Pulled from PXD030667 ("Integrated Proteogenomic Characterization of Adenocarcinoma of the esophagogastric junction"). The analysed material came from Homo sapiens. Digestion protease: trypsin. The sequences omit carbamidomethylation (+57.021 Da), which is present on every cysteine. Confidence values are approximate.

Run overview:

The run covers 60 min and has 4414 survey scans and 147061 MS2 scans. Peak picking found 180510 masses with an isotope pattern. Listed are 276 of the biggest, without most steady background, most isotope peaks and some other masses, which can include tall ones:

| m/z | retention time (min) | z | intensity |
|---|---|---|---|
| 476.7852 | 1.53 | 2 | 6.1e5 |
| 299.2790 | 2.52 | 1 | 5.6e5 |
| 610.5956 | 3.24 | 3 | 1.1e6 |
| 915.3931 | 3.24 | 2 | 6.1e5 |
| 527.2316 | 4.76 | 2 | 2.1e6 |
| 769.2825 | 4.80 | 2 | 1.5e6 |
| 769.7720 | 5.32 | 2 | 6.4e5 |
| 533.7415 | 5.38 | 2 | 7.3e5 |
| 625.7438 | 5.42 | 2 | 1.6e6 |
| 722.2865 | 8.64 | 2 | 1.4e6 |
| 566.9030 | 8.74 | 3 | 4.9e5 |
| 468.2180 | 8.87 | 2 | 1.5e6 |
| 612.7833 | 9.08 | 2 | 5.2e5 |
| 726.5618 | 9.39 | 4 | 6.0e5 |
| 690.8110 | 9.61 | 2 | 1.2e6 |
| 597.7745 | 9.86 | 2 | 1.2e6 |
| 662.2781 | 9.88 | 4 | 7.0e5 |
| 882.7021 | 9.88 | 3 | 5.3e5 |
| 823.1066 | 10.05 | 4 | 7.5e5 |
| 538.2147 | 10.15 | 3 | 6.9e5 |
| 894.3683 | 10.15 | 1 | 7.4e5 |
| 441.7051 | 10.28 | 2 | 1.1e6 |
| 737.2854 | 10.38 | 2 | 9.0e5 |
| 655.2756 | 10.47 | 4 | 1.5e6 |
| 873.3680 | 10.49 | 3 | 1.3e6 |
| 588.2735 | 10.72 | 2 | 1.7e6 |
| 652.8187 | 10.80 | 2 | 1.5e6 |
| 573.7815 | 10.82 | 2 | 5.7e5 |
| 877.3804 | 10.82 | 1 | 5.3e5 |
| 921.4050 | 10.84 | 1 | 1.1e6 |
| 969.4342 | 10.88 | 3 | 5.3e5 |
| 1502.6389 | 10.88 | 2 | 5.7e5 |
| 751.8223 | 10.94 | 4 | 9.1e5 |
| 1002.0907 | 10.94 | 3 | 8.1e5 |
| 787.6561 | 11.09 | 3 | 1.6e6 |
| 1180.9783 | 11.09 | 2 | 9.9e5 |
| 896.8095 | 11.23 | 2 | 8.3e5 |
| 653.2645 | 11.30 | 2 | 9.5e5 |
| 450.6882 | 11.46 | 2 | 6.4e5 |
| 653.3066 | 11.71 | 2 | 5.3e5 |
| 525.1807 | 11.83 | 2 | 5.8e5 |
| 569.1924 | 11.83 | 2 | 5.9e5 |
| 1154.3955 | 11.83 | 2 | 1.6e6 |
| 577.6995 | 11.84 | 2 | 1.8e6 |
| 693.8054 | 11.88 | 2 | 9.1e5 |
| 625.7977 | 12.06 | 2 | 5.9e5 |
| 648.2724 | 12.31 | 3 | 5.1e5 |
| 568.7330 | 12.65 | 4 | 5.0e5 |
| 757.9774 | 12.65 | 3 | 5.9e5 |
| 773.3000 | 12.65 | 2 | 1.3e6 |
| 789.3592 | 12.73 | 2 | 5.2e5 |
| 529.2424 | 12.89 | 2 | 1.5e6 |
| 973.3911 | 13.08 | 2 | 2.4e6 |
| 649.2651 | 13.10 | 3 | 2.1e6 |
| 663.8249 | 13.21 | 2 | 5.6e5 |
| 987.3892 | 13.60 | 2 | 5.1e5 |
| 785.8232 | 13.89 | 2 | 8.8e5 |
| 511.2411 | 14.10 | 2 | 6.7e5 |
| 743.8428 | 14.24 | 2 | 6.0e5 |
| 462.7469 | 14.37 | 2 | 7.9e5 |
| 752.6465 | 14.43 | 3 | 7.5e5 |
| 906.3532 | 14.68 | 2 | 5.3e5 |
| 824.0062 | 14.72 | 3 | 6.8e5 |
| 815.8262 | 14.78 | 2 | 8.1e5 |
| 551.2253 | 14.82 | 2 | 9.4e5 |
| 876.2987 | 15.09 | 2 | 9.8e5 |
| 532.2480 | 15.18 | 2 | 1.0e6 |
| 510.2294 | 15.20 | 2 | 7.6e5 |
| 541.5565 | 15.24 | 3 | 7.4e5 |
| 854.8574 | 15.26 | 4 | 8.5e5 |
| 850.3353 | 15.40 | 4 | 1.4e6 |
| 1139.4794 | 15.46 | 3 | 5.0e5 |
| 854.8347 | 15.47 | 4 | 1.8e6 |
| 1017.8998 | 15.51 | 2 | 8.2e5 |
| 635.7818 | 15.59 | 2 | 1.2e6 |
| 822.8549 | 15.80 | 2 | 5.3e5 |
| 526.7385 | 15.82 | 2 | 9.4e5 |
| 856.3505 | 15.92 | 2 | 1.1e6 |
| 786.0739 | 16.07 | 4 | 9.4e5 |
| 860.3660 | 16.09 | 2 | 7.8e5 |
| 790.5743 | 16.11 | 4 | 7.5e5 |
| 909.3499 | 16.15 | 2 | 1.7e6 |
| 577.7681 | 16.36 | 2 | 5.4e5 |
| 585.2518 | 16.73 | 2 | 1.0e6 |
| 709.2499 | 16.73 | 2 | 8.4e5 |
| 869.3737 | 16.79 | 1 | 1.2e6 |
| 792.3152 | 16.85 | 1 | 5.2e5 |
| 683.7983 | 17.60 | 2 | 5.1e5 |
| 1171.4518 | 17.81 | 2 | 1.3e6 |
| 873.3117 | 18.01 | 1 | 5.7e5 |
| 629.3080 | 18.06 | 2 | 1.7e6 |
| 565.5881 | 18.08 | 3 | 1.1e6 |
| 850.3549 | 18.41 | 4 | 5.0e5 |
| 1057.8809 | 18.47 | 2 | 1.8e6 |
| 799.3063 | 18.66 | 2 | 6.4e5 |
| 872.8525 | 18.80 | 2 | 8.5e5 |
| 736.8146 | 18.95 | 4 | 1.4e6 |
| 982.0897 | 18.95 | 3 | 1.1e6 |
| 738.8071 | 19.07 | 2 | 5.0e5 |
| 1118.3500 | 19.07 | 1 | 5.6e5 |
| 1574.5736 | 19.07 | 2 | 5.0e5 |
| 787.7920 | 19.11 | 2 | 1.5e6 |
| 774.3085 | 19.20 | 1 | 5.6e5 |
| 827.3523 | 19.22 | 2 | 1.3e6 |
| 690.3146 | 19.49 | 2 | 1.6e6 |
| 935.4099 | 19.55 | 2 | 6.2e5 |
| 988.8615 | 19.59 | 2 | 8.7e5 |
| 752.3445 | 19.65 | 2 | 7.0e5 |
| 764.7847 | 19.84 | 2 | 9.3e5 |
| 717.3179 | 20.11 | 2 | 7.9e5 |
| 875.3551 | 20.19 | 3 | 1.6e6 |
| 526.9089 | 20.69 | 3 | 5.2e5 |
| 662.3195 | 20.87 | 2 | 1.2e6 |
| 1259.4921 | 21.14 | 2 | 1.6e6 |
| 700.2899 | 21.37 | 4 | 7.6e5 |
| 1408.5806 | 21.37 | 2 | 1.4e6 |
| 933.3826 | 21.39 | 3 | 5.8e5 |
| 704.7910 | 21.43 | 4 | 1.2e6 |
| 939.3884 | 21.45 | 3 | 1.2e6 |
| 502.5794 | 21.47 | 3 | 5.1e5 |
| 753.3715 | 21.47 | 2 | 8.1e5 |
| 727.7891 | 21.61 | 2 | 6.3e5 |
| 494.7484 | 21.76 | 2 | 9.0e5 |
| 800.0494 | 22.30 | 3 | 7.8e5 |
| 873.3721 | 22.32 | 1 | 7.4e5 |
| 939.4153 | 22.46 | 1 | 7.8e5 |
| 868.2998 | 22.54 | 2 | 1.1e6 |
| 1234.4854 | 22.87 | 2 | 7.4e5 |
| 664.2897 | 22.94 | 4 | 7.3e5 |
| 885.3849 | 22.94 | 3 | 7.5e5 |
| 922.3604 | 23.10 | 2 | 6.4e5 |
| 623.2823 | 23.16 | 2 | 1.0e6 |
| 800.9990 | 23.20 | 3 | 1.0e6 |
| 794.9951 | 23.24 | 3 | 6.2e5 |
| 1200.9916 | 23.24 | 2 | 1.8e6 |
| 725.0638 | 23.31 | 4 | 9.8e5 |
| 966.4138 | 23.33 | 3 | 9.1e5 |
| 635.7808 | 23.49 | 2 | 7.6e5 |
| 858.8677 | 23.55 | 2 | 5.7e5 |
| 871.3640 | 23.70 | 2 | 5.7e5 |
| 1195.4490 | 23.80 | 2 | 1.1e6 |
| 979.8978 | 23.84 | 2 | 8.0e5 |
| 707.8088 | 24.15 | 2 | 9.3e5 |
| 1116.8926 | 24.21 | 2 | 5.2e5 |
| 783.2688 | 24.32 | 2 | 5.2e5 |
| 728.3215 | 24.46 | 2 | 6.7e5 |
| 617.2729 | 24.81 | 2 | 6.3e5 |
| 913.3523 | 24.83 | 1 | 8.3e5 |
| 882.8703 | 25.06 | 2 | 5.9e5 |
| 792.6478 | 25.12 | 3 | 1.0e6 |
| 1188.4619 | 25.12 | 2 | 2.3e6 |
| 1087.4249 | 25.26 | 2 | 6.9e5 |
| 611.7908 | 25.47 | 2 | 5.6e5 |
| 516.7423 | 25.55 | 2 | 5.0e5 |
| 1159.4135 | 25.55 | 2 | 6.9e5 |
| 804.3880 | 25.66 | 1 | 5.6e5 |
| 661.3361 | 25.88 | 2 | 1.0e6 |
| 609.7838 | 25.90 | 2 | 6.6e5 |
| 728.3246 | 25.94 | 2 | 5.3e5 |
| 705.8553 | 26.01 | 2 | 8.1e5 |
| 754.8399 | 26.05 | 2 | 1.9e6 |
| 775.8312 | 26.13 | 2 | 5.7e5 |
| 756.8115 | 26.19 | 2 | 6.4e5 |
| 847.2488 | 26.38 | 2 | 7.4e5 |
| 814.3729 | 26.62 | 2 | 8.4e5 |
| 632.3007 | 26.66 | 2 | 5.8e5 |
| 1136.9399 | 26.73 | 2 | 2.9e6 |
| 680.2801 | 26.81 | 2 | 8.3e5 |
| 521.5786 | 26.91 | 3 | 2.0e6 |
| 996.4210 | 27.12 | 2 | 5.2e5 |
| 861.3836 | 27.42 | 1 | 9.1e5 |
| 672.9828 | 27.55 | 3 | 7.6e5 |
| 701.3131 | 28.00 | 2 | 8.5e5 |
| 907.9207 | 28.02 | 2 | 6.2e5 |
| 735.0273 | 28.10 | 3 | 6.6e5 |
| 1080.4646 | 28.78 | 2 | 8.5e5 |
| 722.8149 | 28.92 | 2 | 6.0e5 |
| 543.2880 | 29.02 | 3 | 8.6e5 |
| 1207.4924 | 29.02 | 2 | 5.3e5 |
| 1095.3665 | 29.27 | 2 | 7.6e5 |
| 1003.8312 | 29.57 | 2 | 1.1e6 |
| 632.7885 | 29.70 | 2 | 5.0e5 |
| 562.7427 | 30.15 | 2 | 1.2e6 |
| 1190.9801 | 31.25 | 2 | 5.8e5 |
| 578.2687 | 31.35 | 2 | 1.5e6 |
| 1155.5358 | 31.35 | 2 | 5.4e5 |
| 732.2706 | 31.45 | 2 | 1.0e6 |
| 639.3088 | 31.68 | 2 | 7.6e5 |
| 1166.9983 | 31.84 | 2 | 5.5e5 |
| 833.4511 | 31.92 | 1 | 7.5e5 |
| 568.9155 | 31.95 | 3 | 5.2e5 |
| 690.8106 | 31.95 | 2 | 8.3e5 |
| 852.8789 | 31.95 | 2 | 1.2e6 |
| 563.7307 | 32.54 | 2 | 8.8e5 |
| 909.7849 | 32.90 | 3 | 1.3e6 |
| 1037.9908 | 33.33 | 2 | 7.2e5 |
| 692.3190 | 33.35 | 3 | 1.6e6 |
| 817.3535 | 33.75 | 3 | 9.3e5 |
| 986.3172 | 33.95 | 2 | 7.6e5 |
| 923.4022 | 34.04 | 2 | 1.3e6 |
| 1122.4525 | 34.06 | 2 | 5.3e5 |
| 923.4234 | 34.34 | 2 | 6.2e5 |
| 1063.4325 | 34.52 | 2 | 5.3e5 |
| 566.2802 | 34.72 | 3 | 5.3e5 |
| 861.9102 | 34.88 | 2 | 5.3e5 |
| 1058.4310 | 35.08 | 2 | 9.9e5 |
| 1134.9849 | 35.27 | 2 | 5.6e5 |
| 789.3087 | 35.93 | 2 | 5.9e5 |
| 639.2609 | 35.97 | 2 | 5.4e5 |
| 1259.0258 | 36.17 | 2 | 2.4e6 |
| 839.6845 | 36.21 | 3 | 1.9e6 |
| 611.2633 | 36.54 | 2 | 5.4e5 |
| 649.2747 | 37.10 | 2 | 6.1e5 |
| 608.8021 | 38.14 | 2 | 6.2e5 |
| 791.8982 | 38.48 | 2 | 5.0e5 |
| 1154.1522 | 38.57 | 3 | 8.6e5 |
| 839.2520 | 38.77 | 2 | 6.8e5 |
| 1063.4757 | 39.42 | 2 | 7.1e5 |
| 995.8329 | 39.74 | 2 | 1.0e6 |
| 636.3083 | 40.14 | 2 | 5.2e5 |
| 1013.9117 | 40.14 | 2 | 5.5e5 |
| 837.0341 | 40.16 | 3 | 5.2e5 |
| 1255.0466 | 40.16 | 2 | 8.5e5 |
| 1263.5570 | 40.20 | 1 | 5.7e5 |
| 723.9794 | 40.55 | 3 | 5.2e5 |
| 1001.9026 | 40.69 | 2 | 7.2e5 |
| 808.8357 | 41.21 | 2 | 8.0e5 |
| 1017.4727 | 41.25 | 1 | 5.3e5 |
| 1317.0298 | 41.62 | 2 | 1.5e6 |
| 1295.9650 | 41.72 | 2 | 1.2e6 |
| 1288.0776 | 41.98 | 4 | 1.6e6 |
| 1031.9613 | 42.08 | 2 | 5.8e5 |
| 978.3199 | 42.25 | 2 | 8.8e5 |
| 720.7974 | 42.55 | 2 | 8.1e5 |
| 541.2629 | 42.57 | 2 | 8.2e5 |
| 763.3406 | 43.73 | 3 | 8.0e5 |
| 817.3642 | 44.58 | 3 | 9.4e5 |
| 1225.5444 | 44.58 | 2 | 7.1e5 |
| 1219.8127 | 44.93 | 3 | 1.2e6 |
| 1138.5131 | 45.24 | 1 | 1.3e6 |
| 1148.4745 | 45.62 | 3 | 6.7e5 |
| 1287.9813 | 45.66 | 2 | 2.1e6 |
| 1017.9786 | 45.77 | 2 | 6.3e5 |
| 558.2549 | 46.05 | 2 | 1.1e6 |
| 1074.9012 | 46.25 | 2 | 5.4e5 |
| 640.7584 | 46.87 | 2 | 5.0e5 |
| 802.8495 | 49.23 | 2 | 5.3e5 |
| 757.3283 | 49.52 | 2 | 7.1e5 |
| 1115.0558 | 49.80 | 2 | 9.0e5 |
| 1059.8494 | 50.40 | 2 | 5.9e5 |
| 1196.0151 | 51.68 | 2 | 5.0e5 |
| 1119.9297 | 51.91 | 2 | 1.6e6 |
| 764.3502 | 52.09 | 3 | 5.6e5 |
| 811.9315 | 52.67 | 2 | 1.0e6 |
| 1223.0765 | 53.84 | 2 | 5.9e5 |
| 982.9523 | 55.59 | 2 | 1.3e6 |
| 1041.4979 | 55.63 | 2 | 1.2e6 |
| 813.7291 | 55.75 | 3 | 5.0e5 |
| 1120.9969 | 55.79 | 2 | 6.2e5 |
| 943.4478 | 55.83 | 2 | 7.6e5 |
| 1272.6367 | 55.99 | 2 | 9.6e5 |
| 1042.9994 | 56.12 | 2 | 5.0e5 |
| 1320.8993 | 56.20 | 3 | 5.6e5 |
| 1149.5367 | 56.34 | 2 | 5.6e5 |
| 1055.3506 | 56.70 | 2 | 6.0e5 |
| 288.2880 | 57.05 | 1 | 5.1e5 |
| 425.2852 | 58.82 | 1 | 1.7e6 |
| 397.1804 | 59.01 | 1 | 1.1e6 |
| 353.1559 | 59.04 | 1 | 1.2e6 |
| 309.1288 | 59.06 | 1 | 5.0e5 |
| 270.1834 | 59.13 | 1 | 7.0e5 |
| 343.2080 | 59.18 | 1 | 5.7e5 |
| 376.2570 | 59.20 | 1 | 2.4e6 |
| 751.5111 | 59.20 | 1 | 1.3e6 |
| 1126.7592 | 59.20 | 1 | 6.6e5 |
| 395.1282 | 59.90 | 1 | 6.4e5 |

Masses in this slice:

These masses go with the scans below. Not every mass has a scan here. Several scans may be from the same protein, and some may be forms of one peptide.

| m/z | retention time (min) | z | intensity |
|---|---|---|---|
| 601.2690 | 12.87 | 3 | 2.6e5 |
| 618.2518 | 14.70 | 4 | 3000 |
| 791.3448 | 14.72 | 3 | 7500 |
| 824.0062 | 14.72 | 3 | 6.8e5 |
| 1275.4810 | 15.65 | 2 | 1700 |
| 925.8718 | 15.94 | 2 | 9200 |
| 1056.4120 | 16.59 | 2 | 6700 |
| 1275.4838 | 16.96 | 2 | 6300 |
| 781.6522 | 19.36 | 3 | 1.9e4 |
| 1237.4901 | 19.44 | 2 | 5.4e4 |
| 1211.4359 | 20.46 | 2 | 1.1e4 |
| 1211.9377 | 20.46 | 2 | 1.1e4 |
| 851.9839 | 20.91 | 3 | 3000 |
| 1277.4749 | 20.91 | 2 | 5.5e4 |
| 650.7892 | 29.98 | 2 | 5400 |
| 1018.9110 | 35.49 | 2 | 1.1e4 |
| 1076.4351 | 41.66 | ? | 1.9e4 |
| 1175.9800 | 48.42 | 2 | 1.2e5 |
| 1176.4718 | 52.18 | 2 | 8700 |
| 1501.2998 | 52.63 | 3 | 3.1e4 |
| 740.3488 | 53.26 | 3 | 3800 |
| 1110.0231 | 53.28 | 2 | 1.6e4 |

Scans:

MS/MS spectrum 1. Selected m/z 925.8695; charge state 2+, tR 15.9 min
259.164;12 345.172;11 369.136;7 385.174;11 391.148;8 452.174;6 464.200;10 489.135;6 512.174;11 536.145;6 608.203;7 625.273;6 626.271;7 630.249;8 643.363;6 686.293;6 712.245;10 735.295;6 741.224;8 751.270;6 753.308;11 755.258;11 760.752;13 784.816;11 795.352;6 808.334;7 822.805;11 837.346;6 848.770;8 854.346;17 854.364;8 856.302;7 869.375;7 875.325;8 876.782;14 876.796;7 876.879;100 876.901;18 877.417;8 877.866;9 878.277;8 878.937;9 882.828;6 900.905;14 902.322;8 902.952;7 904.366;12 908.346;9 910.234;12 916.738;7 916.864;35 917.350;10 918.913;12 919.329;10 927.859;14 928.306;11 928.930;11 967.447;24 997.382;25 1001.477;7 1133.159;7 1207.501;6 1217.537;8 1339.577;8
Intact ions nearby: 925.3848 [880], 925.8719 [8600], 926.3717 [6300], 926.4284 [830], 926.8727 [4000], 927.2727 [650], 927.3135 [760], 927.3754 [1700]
What it could be:
* SKES[Phospho]NEELTESCETK, possible
* S[Phospho]KESNEELTESCETK, unlikely
These differ only in where the modification sits.
Protein: Kininogen-1 (KNG1, P01042), if the peptide is right
Marked peaks under the best match: 753.31: y6; 854.36: y7 +T; 967.45: y8 +L; 1339.58: y11 +NEE; 345.17: b3 +SKE; 512.17: b4 +S[Phospho]; 755.26: b6 +NE; 997.38: b8 +EL; 735.30: y6-18; 837.35: y7-17; 1207.50: y10-18; 608.20: b5-18; 876.88: precursor-98^2; 916.86: precursor-18^2; 917.35: precursor-17^2

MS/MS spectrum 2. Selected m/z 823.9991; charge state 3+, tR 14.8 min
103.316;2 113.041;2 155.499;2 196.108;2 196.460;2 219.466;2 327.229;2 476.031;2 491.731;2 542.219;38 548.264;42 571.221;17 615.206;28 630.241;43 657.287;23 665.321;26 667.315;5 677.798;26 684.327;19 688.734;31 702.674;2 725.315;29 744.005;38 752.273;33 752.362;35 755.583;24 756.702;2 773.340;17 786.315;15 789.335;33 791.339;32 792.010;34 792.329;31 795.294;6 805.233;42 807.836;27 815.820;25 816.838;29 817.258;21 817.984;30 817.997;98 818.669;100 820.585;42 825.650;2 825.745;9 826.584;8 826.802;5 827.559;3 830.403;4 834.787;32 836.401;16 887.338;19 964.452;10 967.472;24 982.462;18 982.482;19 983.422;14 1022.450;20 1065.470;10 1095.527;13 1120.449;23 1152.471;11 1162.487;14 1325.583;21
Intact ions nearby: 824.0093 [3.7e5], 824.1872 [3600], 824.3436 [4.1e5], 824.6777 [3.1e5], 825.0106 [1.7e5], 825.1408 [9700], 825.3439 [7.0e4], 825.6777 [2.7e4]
What it could be:
* ETTCS[Phospho]KESNEELTESCETKK, possible
* ETTCSKES[Phospho]NEELTESCETKK, unlikely
* ETT[Phospho]CSKESNEELTESCETKK, unlikely
These differ only in where the modification sits.
Protein: Kininogen-1 (KNG1, P01042)
Marked peaks under the best match: 665.32: y5; 752.36: y6 +S; 982.46: y8 +TE; 491.73: y8^2; 1095.53: y9 +L; 548.26: y9^2; 1120.45: y18^2; 795.29: b13^2; 964.45: y8-18; 725.32: y12-18^2; 1162.49: y19-17^2; 615.21: b10-17^2; 786.32: b13-18^2; 791.34: precursor-98^3; 818.00: precursor-18^3

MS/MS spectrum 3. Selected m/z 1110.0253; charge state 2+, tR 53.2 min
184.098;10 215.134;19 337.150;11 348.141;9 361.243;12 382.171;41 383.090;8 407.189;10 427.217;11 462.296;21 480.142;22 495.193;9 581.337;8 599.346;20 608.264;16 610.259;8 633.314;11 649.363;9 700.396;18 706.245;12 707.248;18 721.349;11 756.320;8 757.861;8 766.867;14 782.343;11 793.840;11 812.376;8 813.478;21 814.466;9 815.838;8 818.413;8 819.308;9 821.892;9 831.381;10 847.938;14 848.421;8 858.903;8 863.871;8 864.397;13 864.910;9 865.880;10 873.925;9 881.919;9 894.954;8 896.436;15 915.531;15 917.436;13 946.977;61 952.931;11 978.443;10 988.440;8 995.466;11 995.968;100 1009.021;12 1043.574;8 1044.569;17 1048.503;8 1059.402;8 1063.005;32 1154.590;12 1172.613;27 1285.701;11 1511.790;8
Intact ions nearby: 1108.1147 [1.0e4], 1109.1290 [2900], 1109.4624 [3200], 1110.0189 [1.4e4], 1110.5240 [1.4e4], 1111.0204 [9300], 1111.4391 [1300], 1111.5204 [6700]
What it could be:
* DIPTNS[Phospho]PELEETLTHTITK, confident
Protein: Kininogen-1 (KNG1, P01042)
Marked peaks: 361.24: y3 +ITK; 462.30: y4 +T; 599.35: y5 +H; 700.40: y6 +T; 813.48: y7 +L; 1043.57: y9 +ET; 1172.61: y10 +E; 1285.70: y11 +L; 1511.79: y13 +PE; 995.97: y17^2; 427.22: b4; 581.34: y5-18; 1154.59: y10-18; 831.38: y14-17^2; 847.94: y15-98^2; 946.98: y17-98^2; 706.25: int(PTNS[Phospho]PE)

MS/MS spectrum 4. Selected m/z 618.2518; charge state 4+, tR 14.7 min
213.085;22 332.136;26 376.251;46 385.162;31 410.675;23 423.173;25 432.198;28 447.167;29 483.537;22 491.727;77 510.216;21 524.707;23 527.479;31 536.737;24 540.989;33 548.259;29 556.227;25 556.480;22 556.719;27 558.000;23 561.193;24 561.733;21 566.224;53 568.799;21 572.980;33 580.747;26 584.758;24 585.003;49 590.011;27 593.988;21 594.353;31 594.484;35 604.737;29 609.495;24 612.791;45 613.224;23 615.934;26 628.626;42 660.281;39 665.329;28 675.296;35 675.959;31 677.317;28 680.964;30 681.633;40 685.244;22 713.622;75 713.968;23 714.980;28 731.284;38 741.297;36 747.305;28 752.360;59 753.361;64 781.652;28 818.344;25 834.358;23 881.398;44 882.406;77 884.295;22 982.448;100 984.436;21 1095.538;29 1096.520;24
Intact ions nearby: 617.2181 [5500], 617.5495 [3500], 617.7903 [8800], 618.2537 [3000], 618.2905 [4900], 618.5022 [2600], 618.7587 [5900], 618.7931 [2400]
What it could be:
* ETTCS[Phospho]KESNEELTESCETKK, unlikely
* ETTCSKES[Phospho]NEELTESCETKK, unlikely
* ET[Phospho]TCSKESNEELTESCETKK, unlikely
* ETT[Phospho]CSKESNEELTESCETKK, unlikely
These differ only in where the modification sits.
Protein: Kininogen-1 (KNG1, P01042)
Marked peaks under the best match: 376.25: y3 +TKK; 665.33: y5 +CE; 752.36: y6 +S; 881.40: y7 +E; 982.45: y8 +T; 491.73: y8^2; 1095.54: y9 +L; 612.79: y10^2 +E; 677.32: y11^2 +E; 660.28: y16^3; 713.62: y17^3 +C; 747.31: y18^3 +T; 432.20: y7-18^2; 213.09: b2-18; 561.19: b5-98; 818.34: b7-98

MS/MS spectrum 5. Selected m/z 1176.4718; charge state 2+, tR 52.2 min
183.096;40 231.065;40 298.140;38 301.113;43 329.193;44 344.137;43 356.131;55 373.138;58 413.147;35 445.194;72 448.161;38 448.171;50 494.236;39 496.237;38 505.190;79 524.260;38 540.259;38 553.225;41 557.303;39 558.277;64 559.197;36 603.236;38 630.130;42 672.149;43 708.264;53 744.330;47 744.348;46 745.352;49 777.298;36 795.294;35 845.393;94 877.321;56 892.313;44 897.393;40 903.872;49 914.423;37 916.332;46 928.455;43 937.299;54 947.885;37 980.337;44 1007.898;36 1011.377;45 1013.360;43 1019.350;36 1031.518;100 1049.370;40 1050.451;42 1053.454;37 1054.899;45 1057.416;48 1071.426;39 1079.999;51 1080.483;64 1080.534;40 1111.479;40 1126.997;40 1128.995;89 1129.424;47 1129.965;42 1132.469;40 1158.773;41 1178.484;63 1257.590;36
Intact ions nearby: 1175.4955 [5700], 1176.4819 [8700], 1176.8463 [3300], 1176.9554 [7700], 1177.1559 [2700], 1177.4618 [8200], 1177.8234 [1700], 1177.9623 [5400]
What it could be:
* DN[Deamidated]LTLWTSENQGDEGDAGEGEN, probable
Protein: 14-3-3 protein beta/alpha (YWHAB, P31946)
Marked peaks: 448.17: y4; 505.19: y5 +G; 877.32: y9; 1049.37: y11 +GD; 231.07: b2 +DN[Deamidated]; 445.19: b4 +LT; 558.28: b5 +L; 744.35: b6 +W; 845.39: b7 +T; 301.11: y3-18; 559.20: y6-17; 540.26: b5-18; 914.42: b8-18; 373.14: int(EGDA)

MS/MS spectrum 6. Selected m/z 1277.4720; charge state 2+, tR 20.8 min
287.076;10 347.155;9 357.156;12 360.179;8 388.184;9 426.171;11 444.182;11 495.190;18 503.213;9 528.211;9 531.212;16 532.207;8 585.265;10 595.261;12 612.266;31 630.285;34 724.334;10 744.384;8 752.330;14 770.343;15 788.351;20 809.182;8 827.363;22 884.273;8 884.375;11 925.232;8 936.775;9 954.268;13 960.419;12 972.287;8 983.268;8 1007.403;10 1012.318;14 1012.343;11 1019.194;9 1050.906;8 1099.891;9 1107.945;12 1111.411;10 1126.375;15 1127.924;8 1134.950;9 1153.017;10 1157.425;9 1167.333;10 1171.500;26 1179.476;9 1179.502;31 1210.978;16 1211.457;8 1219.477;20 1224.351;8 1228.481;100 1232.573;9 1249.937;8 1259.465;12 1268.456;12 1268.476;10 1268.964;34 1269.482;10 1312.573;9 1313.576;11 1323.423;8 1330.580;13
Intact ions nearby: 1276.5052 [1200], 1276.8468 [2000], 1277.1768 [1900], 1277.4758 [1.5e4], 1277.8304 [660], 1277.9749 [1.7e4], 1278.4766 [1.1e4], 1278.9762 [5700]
What it could be:
* GGGAGGSSVGTGGGGTGGVGGGAGS[Phospho]EDS[Phospho]GDR, probable
Protein: E3 ubiquitin-protein ligase RING1 (RING1, Q06587)
Marked peaks: 925.23: y7; 1167.33: y11; 1224.35: y12 +G; 1323.42: y13 +V; 1127.92: y26^2; 357.16: b6; 444.18: b7 +S; 531.21: b8 +S; 630.29: b9 +V; 788.35: b11 +GT; 1330.58: b19; 884.27: y8-98; 1012.34: y10-98; 1126.38: y12-98; 1211.46: y29-18^2; 426.17: b7-18; 612.27: b9-18; 770.34: b11-18; 827.36: b12-18; 884.38: b13-18; 1312.57: b19-18; 1228.48: precursor-98^2; 1268.48: precursor-18^2; 1268.96: precursor-17^2; 1313.58: b19-18 isotope

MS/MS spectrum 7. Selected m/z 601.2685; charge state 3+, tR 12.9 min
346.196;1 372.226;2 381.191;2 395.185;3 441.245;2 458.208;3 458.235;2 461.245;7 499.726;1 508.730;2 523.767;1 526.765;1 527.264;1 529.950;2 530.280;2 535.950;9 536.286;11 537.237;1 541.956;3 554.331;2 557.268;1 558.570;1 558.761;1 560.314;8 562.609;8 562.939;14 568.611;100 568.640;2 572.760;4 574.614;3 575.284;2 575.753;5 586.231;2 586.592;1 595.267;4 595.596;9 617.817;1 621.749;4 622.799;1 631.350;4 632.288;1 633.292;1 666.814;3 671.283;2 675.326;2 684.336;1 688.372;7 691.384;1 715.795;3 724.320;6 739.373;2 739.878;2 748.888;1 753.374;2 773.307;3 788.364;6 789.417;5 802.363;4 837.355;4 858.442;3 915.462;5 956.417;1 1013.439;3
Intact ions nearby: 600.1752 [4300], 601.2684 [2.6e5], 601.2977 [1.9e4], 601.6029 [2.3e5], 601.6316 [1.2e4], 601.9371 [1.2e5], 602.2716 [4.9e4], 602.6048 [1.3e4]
What it could be: unassigned

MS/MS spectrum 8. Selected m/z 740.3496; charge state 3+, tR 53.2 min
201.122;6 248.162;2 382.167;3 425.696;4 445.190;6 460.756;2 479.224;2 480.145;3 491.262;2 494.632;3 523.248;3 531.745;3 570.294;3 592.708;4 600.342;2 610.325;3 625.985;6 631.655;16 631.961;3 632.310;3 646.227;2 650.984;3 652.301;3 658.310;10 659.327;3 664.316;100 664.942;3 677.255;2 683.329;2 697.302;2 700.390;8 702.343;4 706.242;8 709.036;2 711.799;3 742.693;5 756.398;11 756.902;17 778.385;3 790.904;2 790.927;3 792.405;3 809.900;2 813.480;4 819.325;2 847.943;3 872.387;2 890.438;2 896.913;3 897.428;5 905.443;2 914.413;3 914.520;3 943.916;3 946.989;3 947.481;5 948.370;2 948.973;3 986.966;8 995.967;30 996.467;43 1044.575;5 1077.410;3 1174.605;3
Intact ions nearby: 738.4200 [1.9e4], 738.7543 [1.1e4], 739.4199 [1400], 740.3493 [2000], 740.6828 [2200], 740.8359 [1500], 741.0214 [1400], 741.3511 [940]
The same neutral mass as scan 3, in a different charge state and at about the same time. Shared peaks include that scan's y6, y7 and y17^2.
What it could be:
* DIPTNS[Phospho]PELEETLTHTITK, probable
Protein: Kininogen-1 (KNG1, P01042)
Marked peaks: 248.16: y2 +TK; 700.39: y6; 813.48: y7 +L; 914.52: y8 +T; 756.40: y13^2; 896.91: y15^2 +NS[Phospho]; 631.96: y16^3 +T; 995.97: y17^2 +P; 664.32: y17^3; 790.90: y14-98^2; 847.94: y15-98^2; 946.99: y17-98^2; 986.97: y17-18^2; 523.25: b5-18; 201.12: a2; 480.15: int(PTNS[Phospho]); 706.24: int(PTNS[Phospho]PE); 756.90: y13^2 isotope; 996.47: y17^2 isotope

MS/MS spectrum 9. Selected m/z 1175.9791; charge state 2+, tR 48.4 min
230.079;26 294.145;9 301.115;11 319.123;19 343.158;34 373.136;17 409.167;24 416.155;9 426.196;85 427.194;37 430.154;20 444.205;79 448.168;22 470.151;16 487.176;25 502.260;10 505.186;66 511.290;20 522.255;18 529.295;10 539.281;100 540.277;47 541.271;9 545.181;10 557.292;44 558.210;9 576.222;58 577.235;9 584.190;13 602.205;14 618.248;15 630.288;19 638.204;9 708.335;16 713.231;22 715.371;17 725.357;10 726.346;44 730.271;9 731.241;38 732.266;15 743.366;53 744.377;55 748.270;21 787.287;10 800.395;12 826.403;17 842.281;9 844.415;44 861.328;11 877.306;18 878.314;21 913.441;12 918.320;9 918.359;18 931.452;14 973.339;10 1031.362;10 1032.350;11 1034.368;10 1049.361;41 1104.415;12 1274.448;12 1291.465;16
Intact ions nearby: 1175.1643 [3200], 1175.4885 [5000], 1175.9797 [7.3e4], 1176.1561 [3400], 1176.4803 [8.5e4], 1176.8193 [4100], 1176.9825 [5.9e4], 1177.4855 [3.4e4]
Against scan 5, the neutral mass is about 0.99 Da lighter. Shared peaks include scan 5's y4, y5, y9 and y11. Moved by the same mass: scan 5's b2 to 230.08, b4 to 444.21, b5 to 557.29, b6 to 743.37, b7 to 844.42.
What it could be:
* DNLTLWTSENQGDEGDAGEGEN, confident
Protein: 14-3-3 protein beta/alpha (YWHAB, P31946)
Marked peaks: 319.12: y3 +GEN; 448.17: y4 +E; 505.19: y5 +G; 576.22: y6 +A; 748.27: y8 +GD; 877.31: y9 +E; 1049.36: y11 +GD; 1291.47: y13 +NQ; 230.08: b2 +DN; 343.16: b3 +L; 444.21: b4 +T; 557.29: b5 +L; 743.37: b6 +W; 844.42: b7 +T; 931.45: b8 +S; 301.12: y3-18; 430.15: y4-18; 487.18: y5-18; 558.21: y6-18; 730.27: y8-18; 731.24: y8-17; 1031.36: y11-18; 1032.35: y11-17; 1274.45: y13-17; 426.20: b4-18; 539.28: b5-18; 725.36: b6-18; 726.35: b6-17; 826.40: b7-18; 913.44: b8-18; 529.30: a5; 715.37: a6; 373.14: int(EGDA); 502.26: int(TLWT)

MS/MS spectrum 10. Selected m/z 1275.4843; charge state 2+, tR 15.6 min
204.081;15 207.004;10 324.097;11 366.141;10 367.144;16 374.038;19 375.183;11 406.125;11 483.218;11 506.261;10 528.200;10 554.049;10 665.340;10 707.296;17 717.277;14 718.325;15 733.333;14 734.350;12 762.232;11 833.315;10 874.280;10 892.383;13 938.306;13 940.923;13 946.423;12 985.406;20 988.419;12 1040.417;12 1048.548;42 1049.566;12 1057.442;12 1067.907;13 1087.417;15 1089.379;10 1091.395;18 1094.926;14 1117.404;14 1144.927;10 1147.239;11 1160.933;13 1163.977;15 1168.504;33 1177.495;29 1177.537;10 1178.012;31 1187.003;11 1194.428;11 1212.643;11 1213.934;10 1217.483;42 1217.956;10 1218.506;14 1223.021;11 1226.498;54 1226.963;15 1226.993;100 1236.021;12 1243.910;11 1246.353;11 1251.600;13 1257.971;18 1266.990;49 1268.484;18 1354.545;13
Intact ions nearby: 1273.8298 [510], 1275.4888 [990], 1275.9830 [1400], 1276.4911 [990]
What it could be:
* ET[Phospho]TCSKESNEELTES[Phospho]CETKK, unlikely
* ETTCSKES[Phospho]NEELTES[Phospho]CETKK, unlikely
* ETTCS[Phospho]KESNEELTES[Phospho]CETKK, unlikely
* ETT[Phospho]CSKESNEELTES[Phospho]CETKK, unlikely
These differ only in where the modification sits.
Protein: Kininogen-1 (KNG1, P01042), if the peptide is right
Marked peaks under the best match: 665.34: y5; 1117.40: b9; 734.35: y6-98; 940.92: y16-98^2; 1089.38: b18-98^2; 1226.50: precursor-98^2; 1266.99: precursor-17^2; 1226.99: precursor-98^2 isotope

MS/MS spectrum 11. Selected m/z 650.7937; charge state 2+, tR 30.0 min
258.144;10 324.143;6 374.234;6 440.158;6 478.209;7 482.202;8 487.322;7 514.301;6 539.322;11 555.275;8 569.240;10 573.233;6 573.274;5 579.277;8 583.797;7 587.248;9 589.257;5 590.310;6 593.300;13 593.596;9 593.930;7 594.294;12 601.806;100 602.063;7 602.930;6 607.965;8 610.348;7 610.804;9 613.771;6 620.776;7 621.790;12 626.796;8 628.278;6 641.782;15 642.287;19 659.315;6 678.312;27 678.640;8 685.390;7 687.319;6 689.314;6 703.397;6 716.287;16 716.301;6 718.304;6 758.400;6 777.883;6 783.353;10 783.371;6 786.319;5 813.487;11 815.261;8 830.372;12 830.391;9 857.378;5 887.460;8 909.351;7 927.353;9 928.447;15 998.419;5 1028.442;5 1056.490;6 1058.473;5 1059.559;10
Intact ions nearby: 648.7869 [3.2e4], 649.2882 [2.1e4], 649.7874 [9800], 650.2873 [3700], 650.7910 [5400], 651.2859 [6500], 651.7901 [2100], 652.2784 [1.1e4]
What it could be:
* [Acetyl]-TMDKS[Phospho]ELVQK, probable
Protein: 14-3-3 protein beta/alpha (YWHAB, P31946)
Marked peaks: 374.23: y3 +VQK; 487.32: y4 +L; 783.37: y6 +S[Phospho]E; 579.28: y9^2 +MDK; 927.35: b7; 258.14: y2-17; 685.39: y6-98; 813.49: y7-98; 1059.56: y9-98; 587.25: b5-98; 716.29: b6-98; 909.35: b7-18; 928.45: b8-98; 1056.49: b9-98; 569.24: b9-17^2; 601.81: precursor-98^2; 641.78: precursor-18^2; 642.29: precursor-17^2

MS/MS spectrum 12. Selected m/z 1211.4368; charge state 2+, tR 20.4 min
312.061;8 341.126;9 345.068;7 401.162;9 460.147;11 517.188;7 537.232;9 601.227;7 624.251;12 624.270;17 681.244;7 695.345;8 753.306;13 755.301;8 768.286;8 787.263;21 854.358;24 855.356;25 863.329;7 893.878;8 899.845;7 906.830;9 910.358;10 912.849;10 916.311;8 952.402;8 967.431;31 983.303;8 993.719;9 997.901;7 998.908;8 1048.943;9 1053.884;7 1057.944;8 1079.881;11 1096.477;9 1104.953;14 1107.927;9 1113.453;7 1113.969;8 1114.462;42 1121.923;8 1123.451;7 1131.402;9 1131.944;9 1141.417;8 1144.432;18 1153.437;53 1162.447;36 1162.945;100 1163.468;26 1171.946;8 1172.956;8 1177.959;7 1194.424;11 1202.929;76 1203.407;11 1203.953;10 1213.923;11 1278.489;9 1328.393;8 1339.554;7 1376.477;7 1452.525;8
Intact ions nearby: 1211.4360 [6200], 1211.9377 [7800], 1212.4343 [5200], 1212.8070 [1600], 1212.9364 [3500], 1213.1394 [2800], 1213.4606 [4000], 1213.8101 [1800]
What it could be:
* ETTCS[Phospho]KES[Phospho]NEELTESCETK, possible
* ET[Phospho]TCSKES[Phospho]NEELTESCETK, unlikely
* ETT[Phospho]CSKES[Phospho]NEELTESCETK, unlikely
These differ only in where the modification sits.
Protein: Kininogen-1 (KNG1, P01042)
Marked peaks under the best match: 537.23: y4; 624.27: y5 +S; 753.31: y6 +E; 854.36: y7 +T; 967.43: y8 +L; 1096.48: y9 +E; 1339.55: y11 +NE; 787.26: b6; 916.31: b7 +E; 1162.45: precursor-98^2; 1202.93: precursor-17^2; 855.36: y7 isotope

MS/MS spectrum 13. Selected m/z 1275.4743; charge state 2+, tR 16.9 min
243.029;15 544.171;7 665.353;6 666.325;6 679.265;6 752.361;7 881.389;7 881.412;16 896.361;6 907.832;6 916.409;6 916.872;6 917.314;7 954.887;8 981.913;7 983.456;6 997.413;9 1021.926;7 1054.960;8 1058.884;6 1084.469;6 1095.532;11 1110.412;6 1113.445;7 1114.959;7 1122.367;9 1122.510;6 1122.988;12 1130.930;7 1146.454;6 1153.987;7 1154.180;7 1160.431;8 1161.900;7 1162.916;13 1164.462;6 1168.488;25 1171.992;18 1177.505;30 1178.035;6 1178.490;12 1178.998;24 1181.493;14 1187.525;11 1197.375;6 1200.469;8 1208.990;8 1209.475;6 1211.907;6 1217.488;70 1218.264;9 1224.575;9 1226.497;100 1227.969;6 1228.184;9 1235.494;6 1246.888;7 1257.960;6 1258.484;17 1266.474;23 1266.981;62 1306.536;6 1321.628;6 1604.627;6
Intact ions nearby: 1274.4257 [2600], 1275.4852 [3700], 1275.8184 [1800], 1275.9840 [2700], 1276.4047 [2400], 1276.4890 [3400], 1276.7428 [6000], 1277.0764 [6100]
What it could be:
* ETTCS[Phospho]KES[Phospho]NEELTESCETKK, possible
* ETT[Phospho]CSKES[Phospho]NEELTESCETKK, unlikely
* ETT[Phospho]CS[Phospho]KESNEELTESCETKK, unlikely
* ET[Phospho]TCSKES[Phospho]NEELTESCETKK, unlikely
These differ only in where the modification sits.
Protein: Kininogen-1 (KNG1, P01042), if the peptide is right
Marked peaks under the best match: 752.36: y6; 881.41: y7 +E; 1095.53: y9 +LT; 1224.58: y10 +E; 1160.43: y18^2; 1197.38: b9; 1226.50: precursor-98^2; 1266.47: precursor-18^2; 1266.98: precursor-17^2

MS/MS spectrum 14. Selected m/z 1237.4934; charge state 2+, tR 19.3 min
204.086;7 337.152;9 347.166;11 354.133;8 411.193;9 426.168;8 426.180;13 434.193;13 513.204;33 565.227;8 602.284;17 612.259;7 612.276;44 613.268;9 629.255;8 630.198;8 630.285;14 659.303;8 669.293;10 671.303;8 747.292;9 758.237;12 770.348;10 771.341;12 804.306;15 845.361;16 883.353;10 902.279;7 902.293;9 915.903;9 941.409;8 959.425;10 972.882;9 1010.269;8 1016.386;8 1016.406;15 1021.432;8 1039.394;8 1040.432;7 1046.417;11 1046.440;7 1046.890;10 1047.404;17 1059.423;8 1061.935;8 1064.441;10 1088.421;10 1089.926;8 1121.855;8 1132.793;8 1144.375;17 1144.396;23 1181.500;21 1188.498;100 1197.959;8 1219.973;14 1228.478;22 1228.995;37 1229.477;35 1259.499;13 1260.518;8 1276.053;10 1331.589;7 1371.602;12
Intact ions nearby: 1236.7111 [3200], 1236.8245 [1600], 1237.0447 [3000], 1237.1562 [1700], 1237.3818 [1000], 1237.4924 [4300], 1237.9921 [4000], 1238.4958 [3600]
What it could be:
* GGGAGGSSVGTGGGGTGGVGGGAGS[Phospho]EDSGDR, possible
* GGGAGGSSVGTGGGGTGGVGGGAGSEDS[Phospho]GDR, possible
These differ only in where the modification sits.
Protein: E3 ubiquitin-protein ligase RING1 (RING1, Q06587)
Marked peaks under the best match: 347.17: y3 +GDR; 434.19: y4 +S; 902.29: y8; 1144.40: y12; 1059.42: y25^2; 630.29: b9; 845.36: b12 +GTG; 959.43: b14 +GG; 747.29: y7-98; 804.31: y8-98; 1046.42: y12-98; 426.17: b7-18; 513.20: b8-18; 612.28: b9-18; 669.29: b10-18; 770.35: b11-18; 941.41: b14-18; 1188.50: precursor-98^2; 1228.48: precursor-18^2; 1229.00: precursor-17^2

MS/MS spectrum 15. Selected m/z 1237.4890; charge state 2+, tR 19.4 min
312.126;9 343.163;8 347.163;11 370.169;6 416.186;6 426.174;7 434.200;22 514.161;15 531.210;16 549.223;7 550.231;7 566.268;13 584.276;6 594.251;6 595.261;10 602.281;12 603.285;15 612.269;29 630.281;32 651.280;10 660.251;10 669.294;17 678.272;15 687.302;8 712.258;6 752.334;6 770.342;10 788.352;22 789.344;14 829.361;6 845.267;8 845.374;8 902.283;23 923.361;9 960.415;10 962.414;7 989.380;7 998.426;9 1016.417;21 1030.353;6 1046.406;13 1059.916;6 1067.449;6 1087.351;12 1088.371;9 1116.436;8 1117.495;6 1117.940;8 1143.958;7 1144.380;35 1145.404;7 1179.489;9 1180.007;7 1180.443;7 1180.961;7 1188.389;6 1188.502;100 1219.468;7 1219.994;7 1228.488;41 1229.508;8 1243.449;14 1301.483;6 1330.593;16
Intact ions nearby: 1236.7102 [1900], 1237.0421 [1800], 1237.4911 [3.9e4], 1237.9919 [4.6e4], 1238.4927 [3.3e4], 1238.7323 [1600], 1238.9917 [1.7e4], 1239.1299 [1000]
Compared with scan 6, this peptide measures about 79.97 Da lighter. Recurring here: that scan's b8, b9, b11 and b19. Shifted by that mass: scan 6's y7 to 845.27, y11 to 1087.35, y12 to 1144.38, y13 to 1243.45.
What it could be:
* GGGAGGSSVGTGGGGTGGVGGGAGS[Phospho]EDSGDR, likely
* GGGAGGSSVGTGGGGTGGVGGGAGSEDS[Phospho]GDR, unlikely
These differ only in where the modification sits.
Protein: E3 ubiquitin-protein ligase RING1 (RING1, Q06587)
Marked peaks under the best match: 347.16: y3 +GDR; 434.20: y4 +S; 549.22: y5 +D; 678.27: y6 +E; 845.27: y7 +S[Phospho]; 902.28: y8 +G; 1030.35: y10 +GA; 1087.35: y11 +G; 1144.38: y12 +G; 1243.45: y13 +V; 1116.44: y27^2; 1180.44: y29^2 +GA; 531.21: b8; 630.28: b9 +V; 687.30: b10 +G; 788.35: b11 +T; 845.37: b12 +G; 1016.42: b15 +GGG; 1117.50: b16 +T; 1330.59: b19 +GGV; 416.19: y4-18; 660.25: y6-18; 989.38: y11-98; 1046.41: y12-98; 1067.45: y27-98^2; 426.17: b7-18; 612.27: b9-18; 669.29: b10-18; 770.34: b11-18; 998.43: b15-18; 1188.50: precursor-98^2; 1228.49: precursor-18^2

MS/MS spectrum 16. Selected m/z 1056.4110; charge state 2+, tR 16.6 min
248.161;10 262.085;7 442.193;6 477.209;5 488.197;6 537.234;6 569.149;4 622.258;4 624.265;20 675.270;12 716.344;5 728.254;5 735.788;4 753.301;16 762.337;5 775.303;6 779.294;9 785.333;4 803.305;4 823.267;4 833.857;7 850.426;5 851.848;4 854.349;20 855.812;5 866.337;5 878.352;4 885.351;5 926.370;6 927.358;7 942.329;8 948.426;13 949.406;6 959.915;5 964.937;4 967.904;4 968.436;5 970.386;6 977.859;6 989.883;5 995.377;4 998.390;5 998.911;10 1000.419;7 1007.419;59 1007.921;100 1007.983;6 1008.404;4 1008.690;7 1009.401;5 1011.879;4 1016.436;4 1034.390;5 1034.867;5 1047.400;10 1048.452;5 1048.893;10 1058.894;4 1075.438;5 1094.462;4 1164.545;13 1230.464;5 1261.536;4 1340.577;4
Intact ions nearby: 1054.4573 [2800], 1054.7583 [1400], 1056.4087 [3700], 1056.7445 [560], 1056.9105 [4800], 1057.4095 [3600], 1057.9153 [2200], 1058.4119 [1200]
What it could be:
* TCSKES[Phospho]NEELTESCETK, probable
* TCS[Phospho]KESNEELTESCETK, unlikely
These differ only in where the modification sits.
Protein: Kininogen-1 (KNG1, P01042)
Marked peaks under the best match: 248.16: y2 +TK; 537.23: y4 +CE; 624.27: y5 +S; 753.30: y6 +E; 854.35: y7 +T; 262.09: b2 +TC; 477.21: b4 +SK; 675.27: b6-98; 1261.54: b11-98; 779.29: b13-18^2; 1007.42: precursor-98^2; 1047.40: precursor-18^2; 1007.92: precursor-98^2 isotope

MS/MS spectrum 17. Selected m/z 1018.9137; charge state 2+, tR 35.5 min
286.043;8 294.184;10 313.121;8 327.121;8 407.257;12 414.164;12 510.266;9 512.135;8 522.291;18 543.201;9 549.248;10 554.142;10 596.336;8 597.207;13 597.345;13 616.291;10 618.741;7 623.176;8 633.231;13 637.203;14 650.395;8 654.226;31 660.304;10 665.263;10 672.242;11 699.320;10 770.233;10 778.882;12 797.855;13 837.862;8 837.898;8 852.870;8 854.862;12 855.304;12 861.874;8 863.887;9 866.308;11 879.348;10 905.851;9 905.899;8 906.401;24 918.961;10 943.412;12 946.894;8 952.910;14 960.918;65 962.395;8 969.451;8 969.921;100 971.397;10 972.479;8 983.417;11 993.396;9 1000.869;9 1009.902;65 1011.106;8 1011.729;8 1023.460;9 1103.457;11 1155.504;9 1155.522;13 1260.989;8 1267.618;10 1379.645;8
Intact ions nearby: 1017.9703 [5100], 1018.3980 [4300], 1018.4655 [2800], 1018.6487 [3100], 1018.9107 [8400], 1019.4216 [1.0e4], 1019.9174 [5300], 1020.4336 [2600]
What it could be:
* ESQS[Phospho]EEIDCNDKDLFK, likely
* ES[Phospho]QSEEIDCNDKDLFK, unlikely
These differ only in where the modification sits.
Protein: Kininogen-1 (KNG1, P01042), if the peptide is right
Marked peaks under the best match: 294.18: y2 +FK; 522.29: y4 +DL; 650.40: y5 +K; 1267.62: y10; 770.23: b6; 1379.65: y11-17; 797.86: y13-98^2; 837.86: y13-18^2; 414.16: b4-98; 543.20: b5-98; 623.18: b5-18; 969.92: precursor-98^2

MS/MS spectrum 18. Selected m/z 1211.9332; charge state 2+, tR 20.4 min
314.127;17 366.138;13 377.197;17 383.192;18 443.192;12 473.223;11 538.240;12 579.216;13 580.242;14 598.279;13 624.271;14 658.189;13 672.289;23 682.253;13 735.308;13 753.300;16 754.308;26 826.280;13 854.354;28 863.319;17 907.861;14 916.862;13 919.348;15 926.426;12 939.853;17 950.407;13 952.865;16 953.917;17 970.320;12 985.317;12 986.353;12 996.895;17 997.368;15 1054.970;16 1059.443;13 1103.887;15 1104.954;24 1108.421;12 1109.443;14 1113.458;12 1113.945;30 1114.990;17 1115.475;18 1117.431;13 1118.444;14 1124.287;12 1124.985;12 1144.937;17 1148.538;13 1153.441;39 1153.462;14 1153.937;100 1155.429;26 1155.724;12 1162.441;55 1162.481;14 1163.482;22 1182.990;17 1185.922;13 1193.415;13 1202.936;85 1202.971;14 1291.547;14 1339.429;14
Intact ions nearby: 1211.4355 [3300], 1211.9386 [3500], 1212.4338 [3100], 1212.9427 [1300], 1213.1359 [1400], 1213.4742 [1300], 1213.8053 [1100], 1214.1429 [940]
What it could be:
* ETTCS[Phospho]KES[Phospho]NEELTESCETK via the M+1 peak, possible
* ET[Phospho]TCSKES[Phospho]NEELTESCETK via the M+1 peak, unlikely
These differ only in where the modification sits.
Protein: Kininogen-1 (KNG1, P01042), if the peptide is right
Marked peaks under the best match: 377.20: y3 +ETK; 624.27: y5 +SC; 753.30: y6 +E; 854.35: y7 +T; 735.31: y6-18; 950.41: y8-17; 916.86: y15-98^2; 996.90: y16-98^2; 985.32: b8-98; 826.28: b13-18^2; 1162.44: precursor-98^2; 1202.94: precursor-17^2; 473.22: int(EELT); 754.31: y6 isotope

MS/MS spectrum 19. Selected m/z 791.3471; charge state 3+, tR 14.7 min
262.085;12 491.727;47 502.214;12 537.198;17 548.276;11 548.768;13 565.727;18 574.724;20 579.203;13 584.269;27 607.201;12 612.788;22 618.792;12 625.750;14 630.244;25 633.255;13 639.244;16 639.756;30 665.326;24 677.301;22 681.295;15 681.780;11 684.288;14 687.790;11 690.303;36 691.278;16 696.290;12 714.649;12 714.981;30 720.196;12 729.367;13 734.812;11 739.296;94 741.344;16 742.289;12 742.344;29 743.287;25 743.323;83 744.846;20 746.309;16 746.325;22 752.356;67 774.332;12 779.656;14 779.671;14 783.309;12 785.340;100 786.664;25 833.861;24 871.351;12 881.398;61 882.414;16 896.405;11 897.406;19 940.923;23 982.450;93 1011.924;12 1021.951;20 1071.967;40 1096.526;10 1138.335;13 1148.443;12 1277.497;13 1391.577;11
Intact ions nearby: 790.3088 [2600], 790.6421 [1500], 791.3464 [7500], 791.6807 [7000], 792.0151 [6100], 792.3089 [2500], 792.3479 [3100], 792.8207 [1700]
What it could be:
* ETTCSKES[Dehydrated]NEELTESCETKK, unlikely
Protein: Kininogen-1 (KNG1, P01042), if the peptide is right
Marked peaks: 665.33: y5; 752.36: y6 +S; 881.40: y7 +E; 982.45: y8 +T; 491.73: y8^2; 548.28: y9^2 +L; 612.79: y10^2 +E; 677.30: y11^2 +E; 897.41: y15^2; 940.92: y16^2 +S; 714.65: y18^3 +TC; 579.20: b5; 1148.44: b10; 574.72: b10^2; 1277.50: b11 +E; 639.24: b11^2; 746.31: b13^2 +LT; 1011.92: y17-18^2; 565.73: b10-18^2; 630.24: b11-18^2; 785.34: precursor-18^3; 262.09: int(TC); 714.98: y18^3 isotope

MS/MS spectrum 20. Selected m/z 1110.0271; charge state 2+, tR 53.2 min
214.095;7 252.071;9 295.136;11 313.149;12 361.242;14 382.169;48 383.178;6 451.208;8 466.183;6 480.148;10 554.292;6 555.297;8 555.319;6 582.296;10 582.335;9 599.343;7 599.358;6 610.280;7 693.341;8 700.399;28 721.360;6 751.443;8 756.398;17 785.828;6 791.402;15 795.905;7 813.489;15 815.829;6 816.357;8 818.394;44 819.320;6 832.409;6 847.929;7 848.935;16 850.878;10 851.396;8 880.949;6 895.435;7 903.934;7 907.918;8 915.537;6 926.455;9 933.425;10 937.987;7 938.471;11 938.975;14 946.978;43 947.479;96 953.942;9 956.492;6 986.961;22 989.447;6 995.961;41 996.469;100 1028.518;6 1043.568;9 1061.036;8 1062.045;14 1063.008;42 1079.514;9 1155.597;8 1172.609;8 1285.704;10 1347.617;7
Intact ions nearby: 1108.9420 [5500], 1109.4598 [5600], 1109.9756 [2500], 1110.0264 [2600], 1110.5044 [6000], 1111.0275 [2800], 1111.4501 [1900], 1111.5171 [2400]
Same precursor as scan 3 and at about the same time. Recurring here: that scan's y3, y5, y6, y7, y9, y10, y11 and y17^2.
What it could be:
* DIPTNS[Phospho]PELEETLTHTITK, confident
Protein: Kininogen-1 (KNG1, P01042)
Marked peaks: 361.24: y3 +ITK; 599.36: y5 +HT; 700.40: y6 +T; 813.49: y7 +L; 1043.57: y9 +ET; 1172.61: y10 +E; 1285.70: y11 +L; 756.40: y13^2 +PE; 995.96: y17^2; 582.34: y5-17; 1155.60: y10-17; 847.93: y15-98^2; 946.98: y17-98^2; 986.96: y17-18^2; 610.28: b6-98; 1061.04: precursor-98^2; 313.15: int(PTN); 480.15: int(PTNS[Phospho]); 947.48: y17-98^2 isotope

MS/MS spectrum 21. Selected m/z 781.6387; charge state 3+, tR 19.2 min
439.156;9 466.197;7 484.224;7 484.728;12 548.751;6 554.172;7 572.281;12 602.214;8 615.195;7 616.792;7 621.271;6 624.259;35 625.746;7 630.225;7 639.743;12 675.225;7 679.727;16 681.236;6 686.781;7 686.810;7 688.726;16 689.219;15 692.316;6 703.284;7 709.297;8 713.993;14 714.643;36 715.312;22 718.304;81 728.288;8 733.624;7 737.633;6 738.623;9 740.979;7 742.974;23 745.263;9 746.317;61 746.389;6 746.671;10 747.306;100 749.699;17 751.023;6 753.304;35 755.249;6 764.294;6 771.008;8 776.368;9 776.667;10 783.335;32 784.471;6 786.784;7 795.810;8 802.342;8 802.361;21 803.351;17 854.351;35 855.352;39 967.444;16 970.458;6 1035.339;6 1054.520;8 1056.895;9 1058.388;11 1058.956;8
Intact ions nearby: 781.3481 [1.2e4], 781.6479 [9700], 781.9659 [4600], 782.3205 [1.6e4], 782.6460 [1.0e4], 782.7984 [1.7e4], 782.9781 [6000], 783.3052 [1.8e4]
What it could be:
* ET[Phospho]TCSKESN[Deamidated]EELTESCETK, unlikely
* ETTCS[Phospho]KESNEELTESCETK via the M+1 peak, unlikely
* ETTCSKES[Phospho]NEELTESCETK via the M+1 peak, unlikely
* ETT[Phospho]CSKESNEELTESCETK via the M+1 peak, unlikely
Protein: Kininogen-1 (KNG1, P01042), if the peptide is right
Marked peaks under the best match: 624.26: y5; 753.30: y6 +E; 854.35: y7 +T; 967.44: y8 +L; 484.22: y8^2; 548.75: y9^2 +E; 688.73: b11^2; 745.26: b12^2 +L; 795.81: b13^2 +T; 615.20: b10-18^2; 639.74: b11-98^2; 679.73: b11-18^2; 786.78: b13-18^2; 855.35: y7 isotope

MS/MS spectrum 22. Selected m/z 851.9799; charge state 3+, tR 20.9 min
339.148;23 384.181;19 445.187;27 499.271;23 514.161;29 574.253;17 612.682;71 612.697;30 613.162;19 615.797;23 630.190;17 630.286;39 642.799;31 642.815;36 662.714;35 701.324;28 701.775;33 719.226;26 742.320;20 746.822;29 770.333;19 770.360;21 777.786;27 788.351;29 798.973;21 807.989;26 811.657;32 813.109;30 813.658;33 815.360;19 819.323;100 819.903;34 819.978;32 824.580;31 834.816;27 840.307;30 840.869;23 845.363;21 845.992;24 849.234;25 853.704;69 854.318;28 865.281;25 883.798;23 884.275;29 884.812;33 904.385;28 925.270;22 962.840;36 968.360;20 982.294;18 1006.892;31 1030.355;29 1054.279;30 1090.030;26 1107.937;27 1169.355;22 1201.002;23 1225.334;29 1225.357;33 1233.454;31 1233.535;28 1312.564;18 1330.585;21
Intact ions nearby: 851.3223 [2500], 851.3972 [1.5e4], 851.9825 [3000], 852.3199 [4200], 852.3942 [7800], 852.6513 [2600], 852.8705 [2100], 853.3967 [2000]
The same neutral mass as scan 6, at another charge and at about the same time. Recurring here: that scan's b9, b11 and b19.
What it could be:
* GGGAGGSSVGTGGGGTGGVGGGAGS[Phospho]EDS[Phospho]GDR, probable
Protein: E3 ubiquitin-protein ligase RING1 (RING1, Q06587)
Marked peaks: 514.16: y4; 612.68: y12^2; 719.23: y15^2 +GGV; 883.80: y20^2; 962.84: y22^2 +GT; 630.29: b9; 788.35: b11 +GT; 845.36: b12 +G; 1330.59: b19; 884.28: y8-98; 777.79: y18-98^2; 834.82: y20-98^2; 1006.89: y24-98^2; 339.15: b6-18; 770.33: b11-18; 1312.56: b19-18; 819.32: precursor-98^3; 845.99: precursor-18^3

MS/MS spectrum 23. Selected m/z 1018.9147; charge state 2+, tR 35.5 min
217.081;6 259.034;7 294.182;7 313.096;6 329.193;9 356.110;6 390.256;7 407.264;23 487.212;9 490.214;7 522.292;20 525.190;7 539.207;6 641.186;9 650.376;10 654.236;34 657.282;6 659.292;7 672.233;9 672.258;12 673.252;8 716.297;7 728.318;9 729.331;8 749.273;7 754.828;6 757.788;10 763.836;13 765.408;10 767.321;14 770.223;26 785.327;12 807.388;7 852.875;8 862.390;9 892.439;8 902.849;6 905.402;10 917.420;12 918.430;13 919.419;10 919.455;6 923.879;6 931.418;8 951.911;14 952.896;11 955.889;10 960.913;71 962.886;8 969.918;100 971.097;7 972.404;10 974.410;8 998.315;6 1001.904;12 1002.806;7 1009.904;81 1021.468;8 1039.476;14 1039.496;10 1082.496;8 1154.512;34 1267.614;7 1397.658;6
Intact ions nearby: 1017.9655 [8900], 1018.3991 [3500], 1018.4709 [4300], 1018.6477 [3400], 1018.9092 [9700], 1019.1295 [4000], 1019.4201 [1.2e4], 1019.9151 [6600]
What it could be:
* ESQS[Phospho]EEIDCNDKDLFK, probable
* ES[Phospho]QSEEIDCNDKDLFK, unlikely
These differ only in where the modification sits.
Protein: Kininogen-1 (KNG1, P01042)
Marked peaks under the best match: 294.18: y2 +FK; 407.26: y3 +L; 522.29: y4 +D; 650.38: y5 +K; 765.41: y6 +D; 1039.50: y8 +CN; 1154.51: y9 +D; 1267.61: y10 +I; 217.08: b2 +ES; 641.19: b5 +QS[Phospho]E; 770.22: b6 +E; 1021.47: y8-18; 754.83: y12-17^2; 905.40: y15-98^2; 672.26: b6-98; 785.33: b7-98; 749.27: b12-18^2; 969.92: precursor-98^2; 1009.90: precursor-18^2

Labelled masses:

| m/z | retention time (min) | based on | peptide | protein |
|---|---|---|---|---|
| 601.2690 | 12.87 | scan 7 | unassigned | - |
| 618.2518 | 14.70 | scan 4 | ETTCS[Phospho]KESNEELTESCETKK (site uncertain) | KNG1 |
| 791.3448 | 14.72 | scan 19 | ETTCSKES[Dehydrated]NEELTESCETKK (only a guess) | KNG1, if the peptide is right |
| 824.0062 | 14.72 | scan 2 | ETTCS[Phospho]KESNEELTESCETKK (site uncertain) | KNG1 |
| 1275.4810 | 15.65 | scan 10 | ET[Phospho]TCSKESNEELTES[Phospho]CETKK (only a guess) | KNG1, if the peptide is right |
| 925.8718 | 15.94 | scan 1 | SKES[Phospho]NEELTESCETK (uncertain) | KNG1, if the peptide is right |
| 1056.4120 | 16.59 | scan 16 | TCSKES[Phospho]NEELTESCETK (site uncertain) | KNG1 |
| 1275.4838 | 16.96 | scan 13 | ETTCS[Phospho]KES[Phospho]NEELTESCETKK (only a guess) | KNG1, if the peptide is right |
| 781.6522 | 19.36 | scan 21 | ET[Phospho]TCSKESN[Deamidated]EELTESCETK (only a guess) | KNG1, if the peptide is right |
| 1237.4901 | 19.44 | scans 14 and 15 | GGGAGGSSVGTGGGGTGGVGGGAGS[Phospho]EDSGDR (site uncertain) | RING1 |
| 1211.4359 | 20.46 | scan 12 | ETTCS[Phospho]KES[Phospho]NEELTESCETK (site uncertain) | KNG1 |
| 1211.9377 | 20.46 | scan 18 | ETTCS[Phospho]KES[Phospho]NEELTESCETK via the M+1 peak (only a guess) | KNG1, if the peptide is right |
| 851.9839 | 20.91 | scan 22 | GGGAGGSSVGTGGGGTGGVGGGAGS[Phospho]EDS[Phospho]GDR | RING1 |
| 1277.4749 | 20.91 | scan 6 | GGGAGGSSVGTGGGGTGGVGGGAGS[Phospho]EDS[Phospho]GDR | RING1 |
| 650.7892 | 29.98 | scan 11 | [Acetyl]-TMDKS[Phospho]ELVQK | YWHAB |
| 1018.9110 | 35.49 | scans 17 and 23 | ESQS[Phospho]EEIDCNDKDLFK (site uncertain) | KNG1 |
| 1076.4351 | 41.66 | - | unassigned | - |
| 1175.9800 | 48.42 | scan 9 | DNLTLWTSENQGDEGDAGEGEN | YWHAB |
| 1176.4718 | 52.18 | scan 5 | DN[Deamidated]LTLWTSENQGDEGDAGEGEN | YWHAB |
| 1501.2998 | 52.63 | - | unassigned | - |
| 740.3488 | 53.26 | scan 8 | DIPTNS[Phospho]PELEETLTHTITK | KNG1 |
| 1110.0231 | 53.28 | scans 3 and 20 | DIPTNS[Phospho]PELEETLTHTITK | KNG1 |

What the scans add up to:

- Scans 2, 3, 4, 8, 12, 16, 20 and 23: 5 peptides of Kininogen-1 (KNG1, P01042). These scans cover residues 20-35, 270-288 and 325-344 of its 644 residues. Scans 1, 10, 13, 17, 18, 19 and 21 may belong here too.
- Scans 5, 9 and 11: 2 peptides of 14-3-3 protein beta/alpha (YWHAB, P31946). These scans cover residues 2-11 and 225-246 of its 246 residues.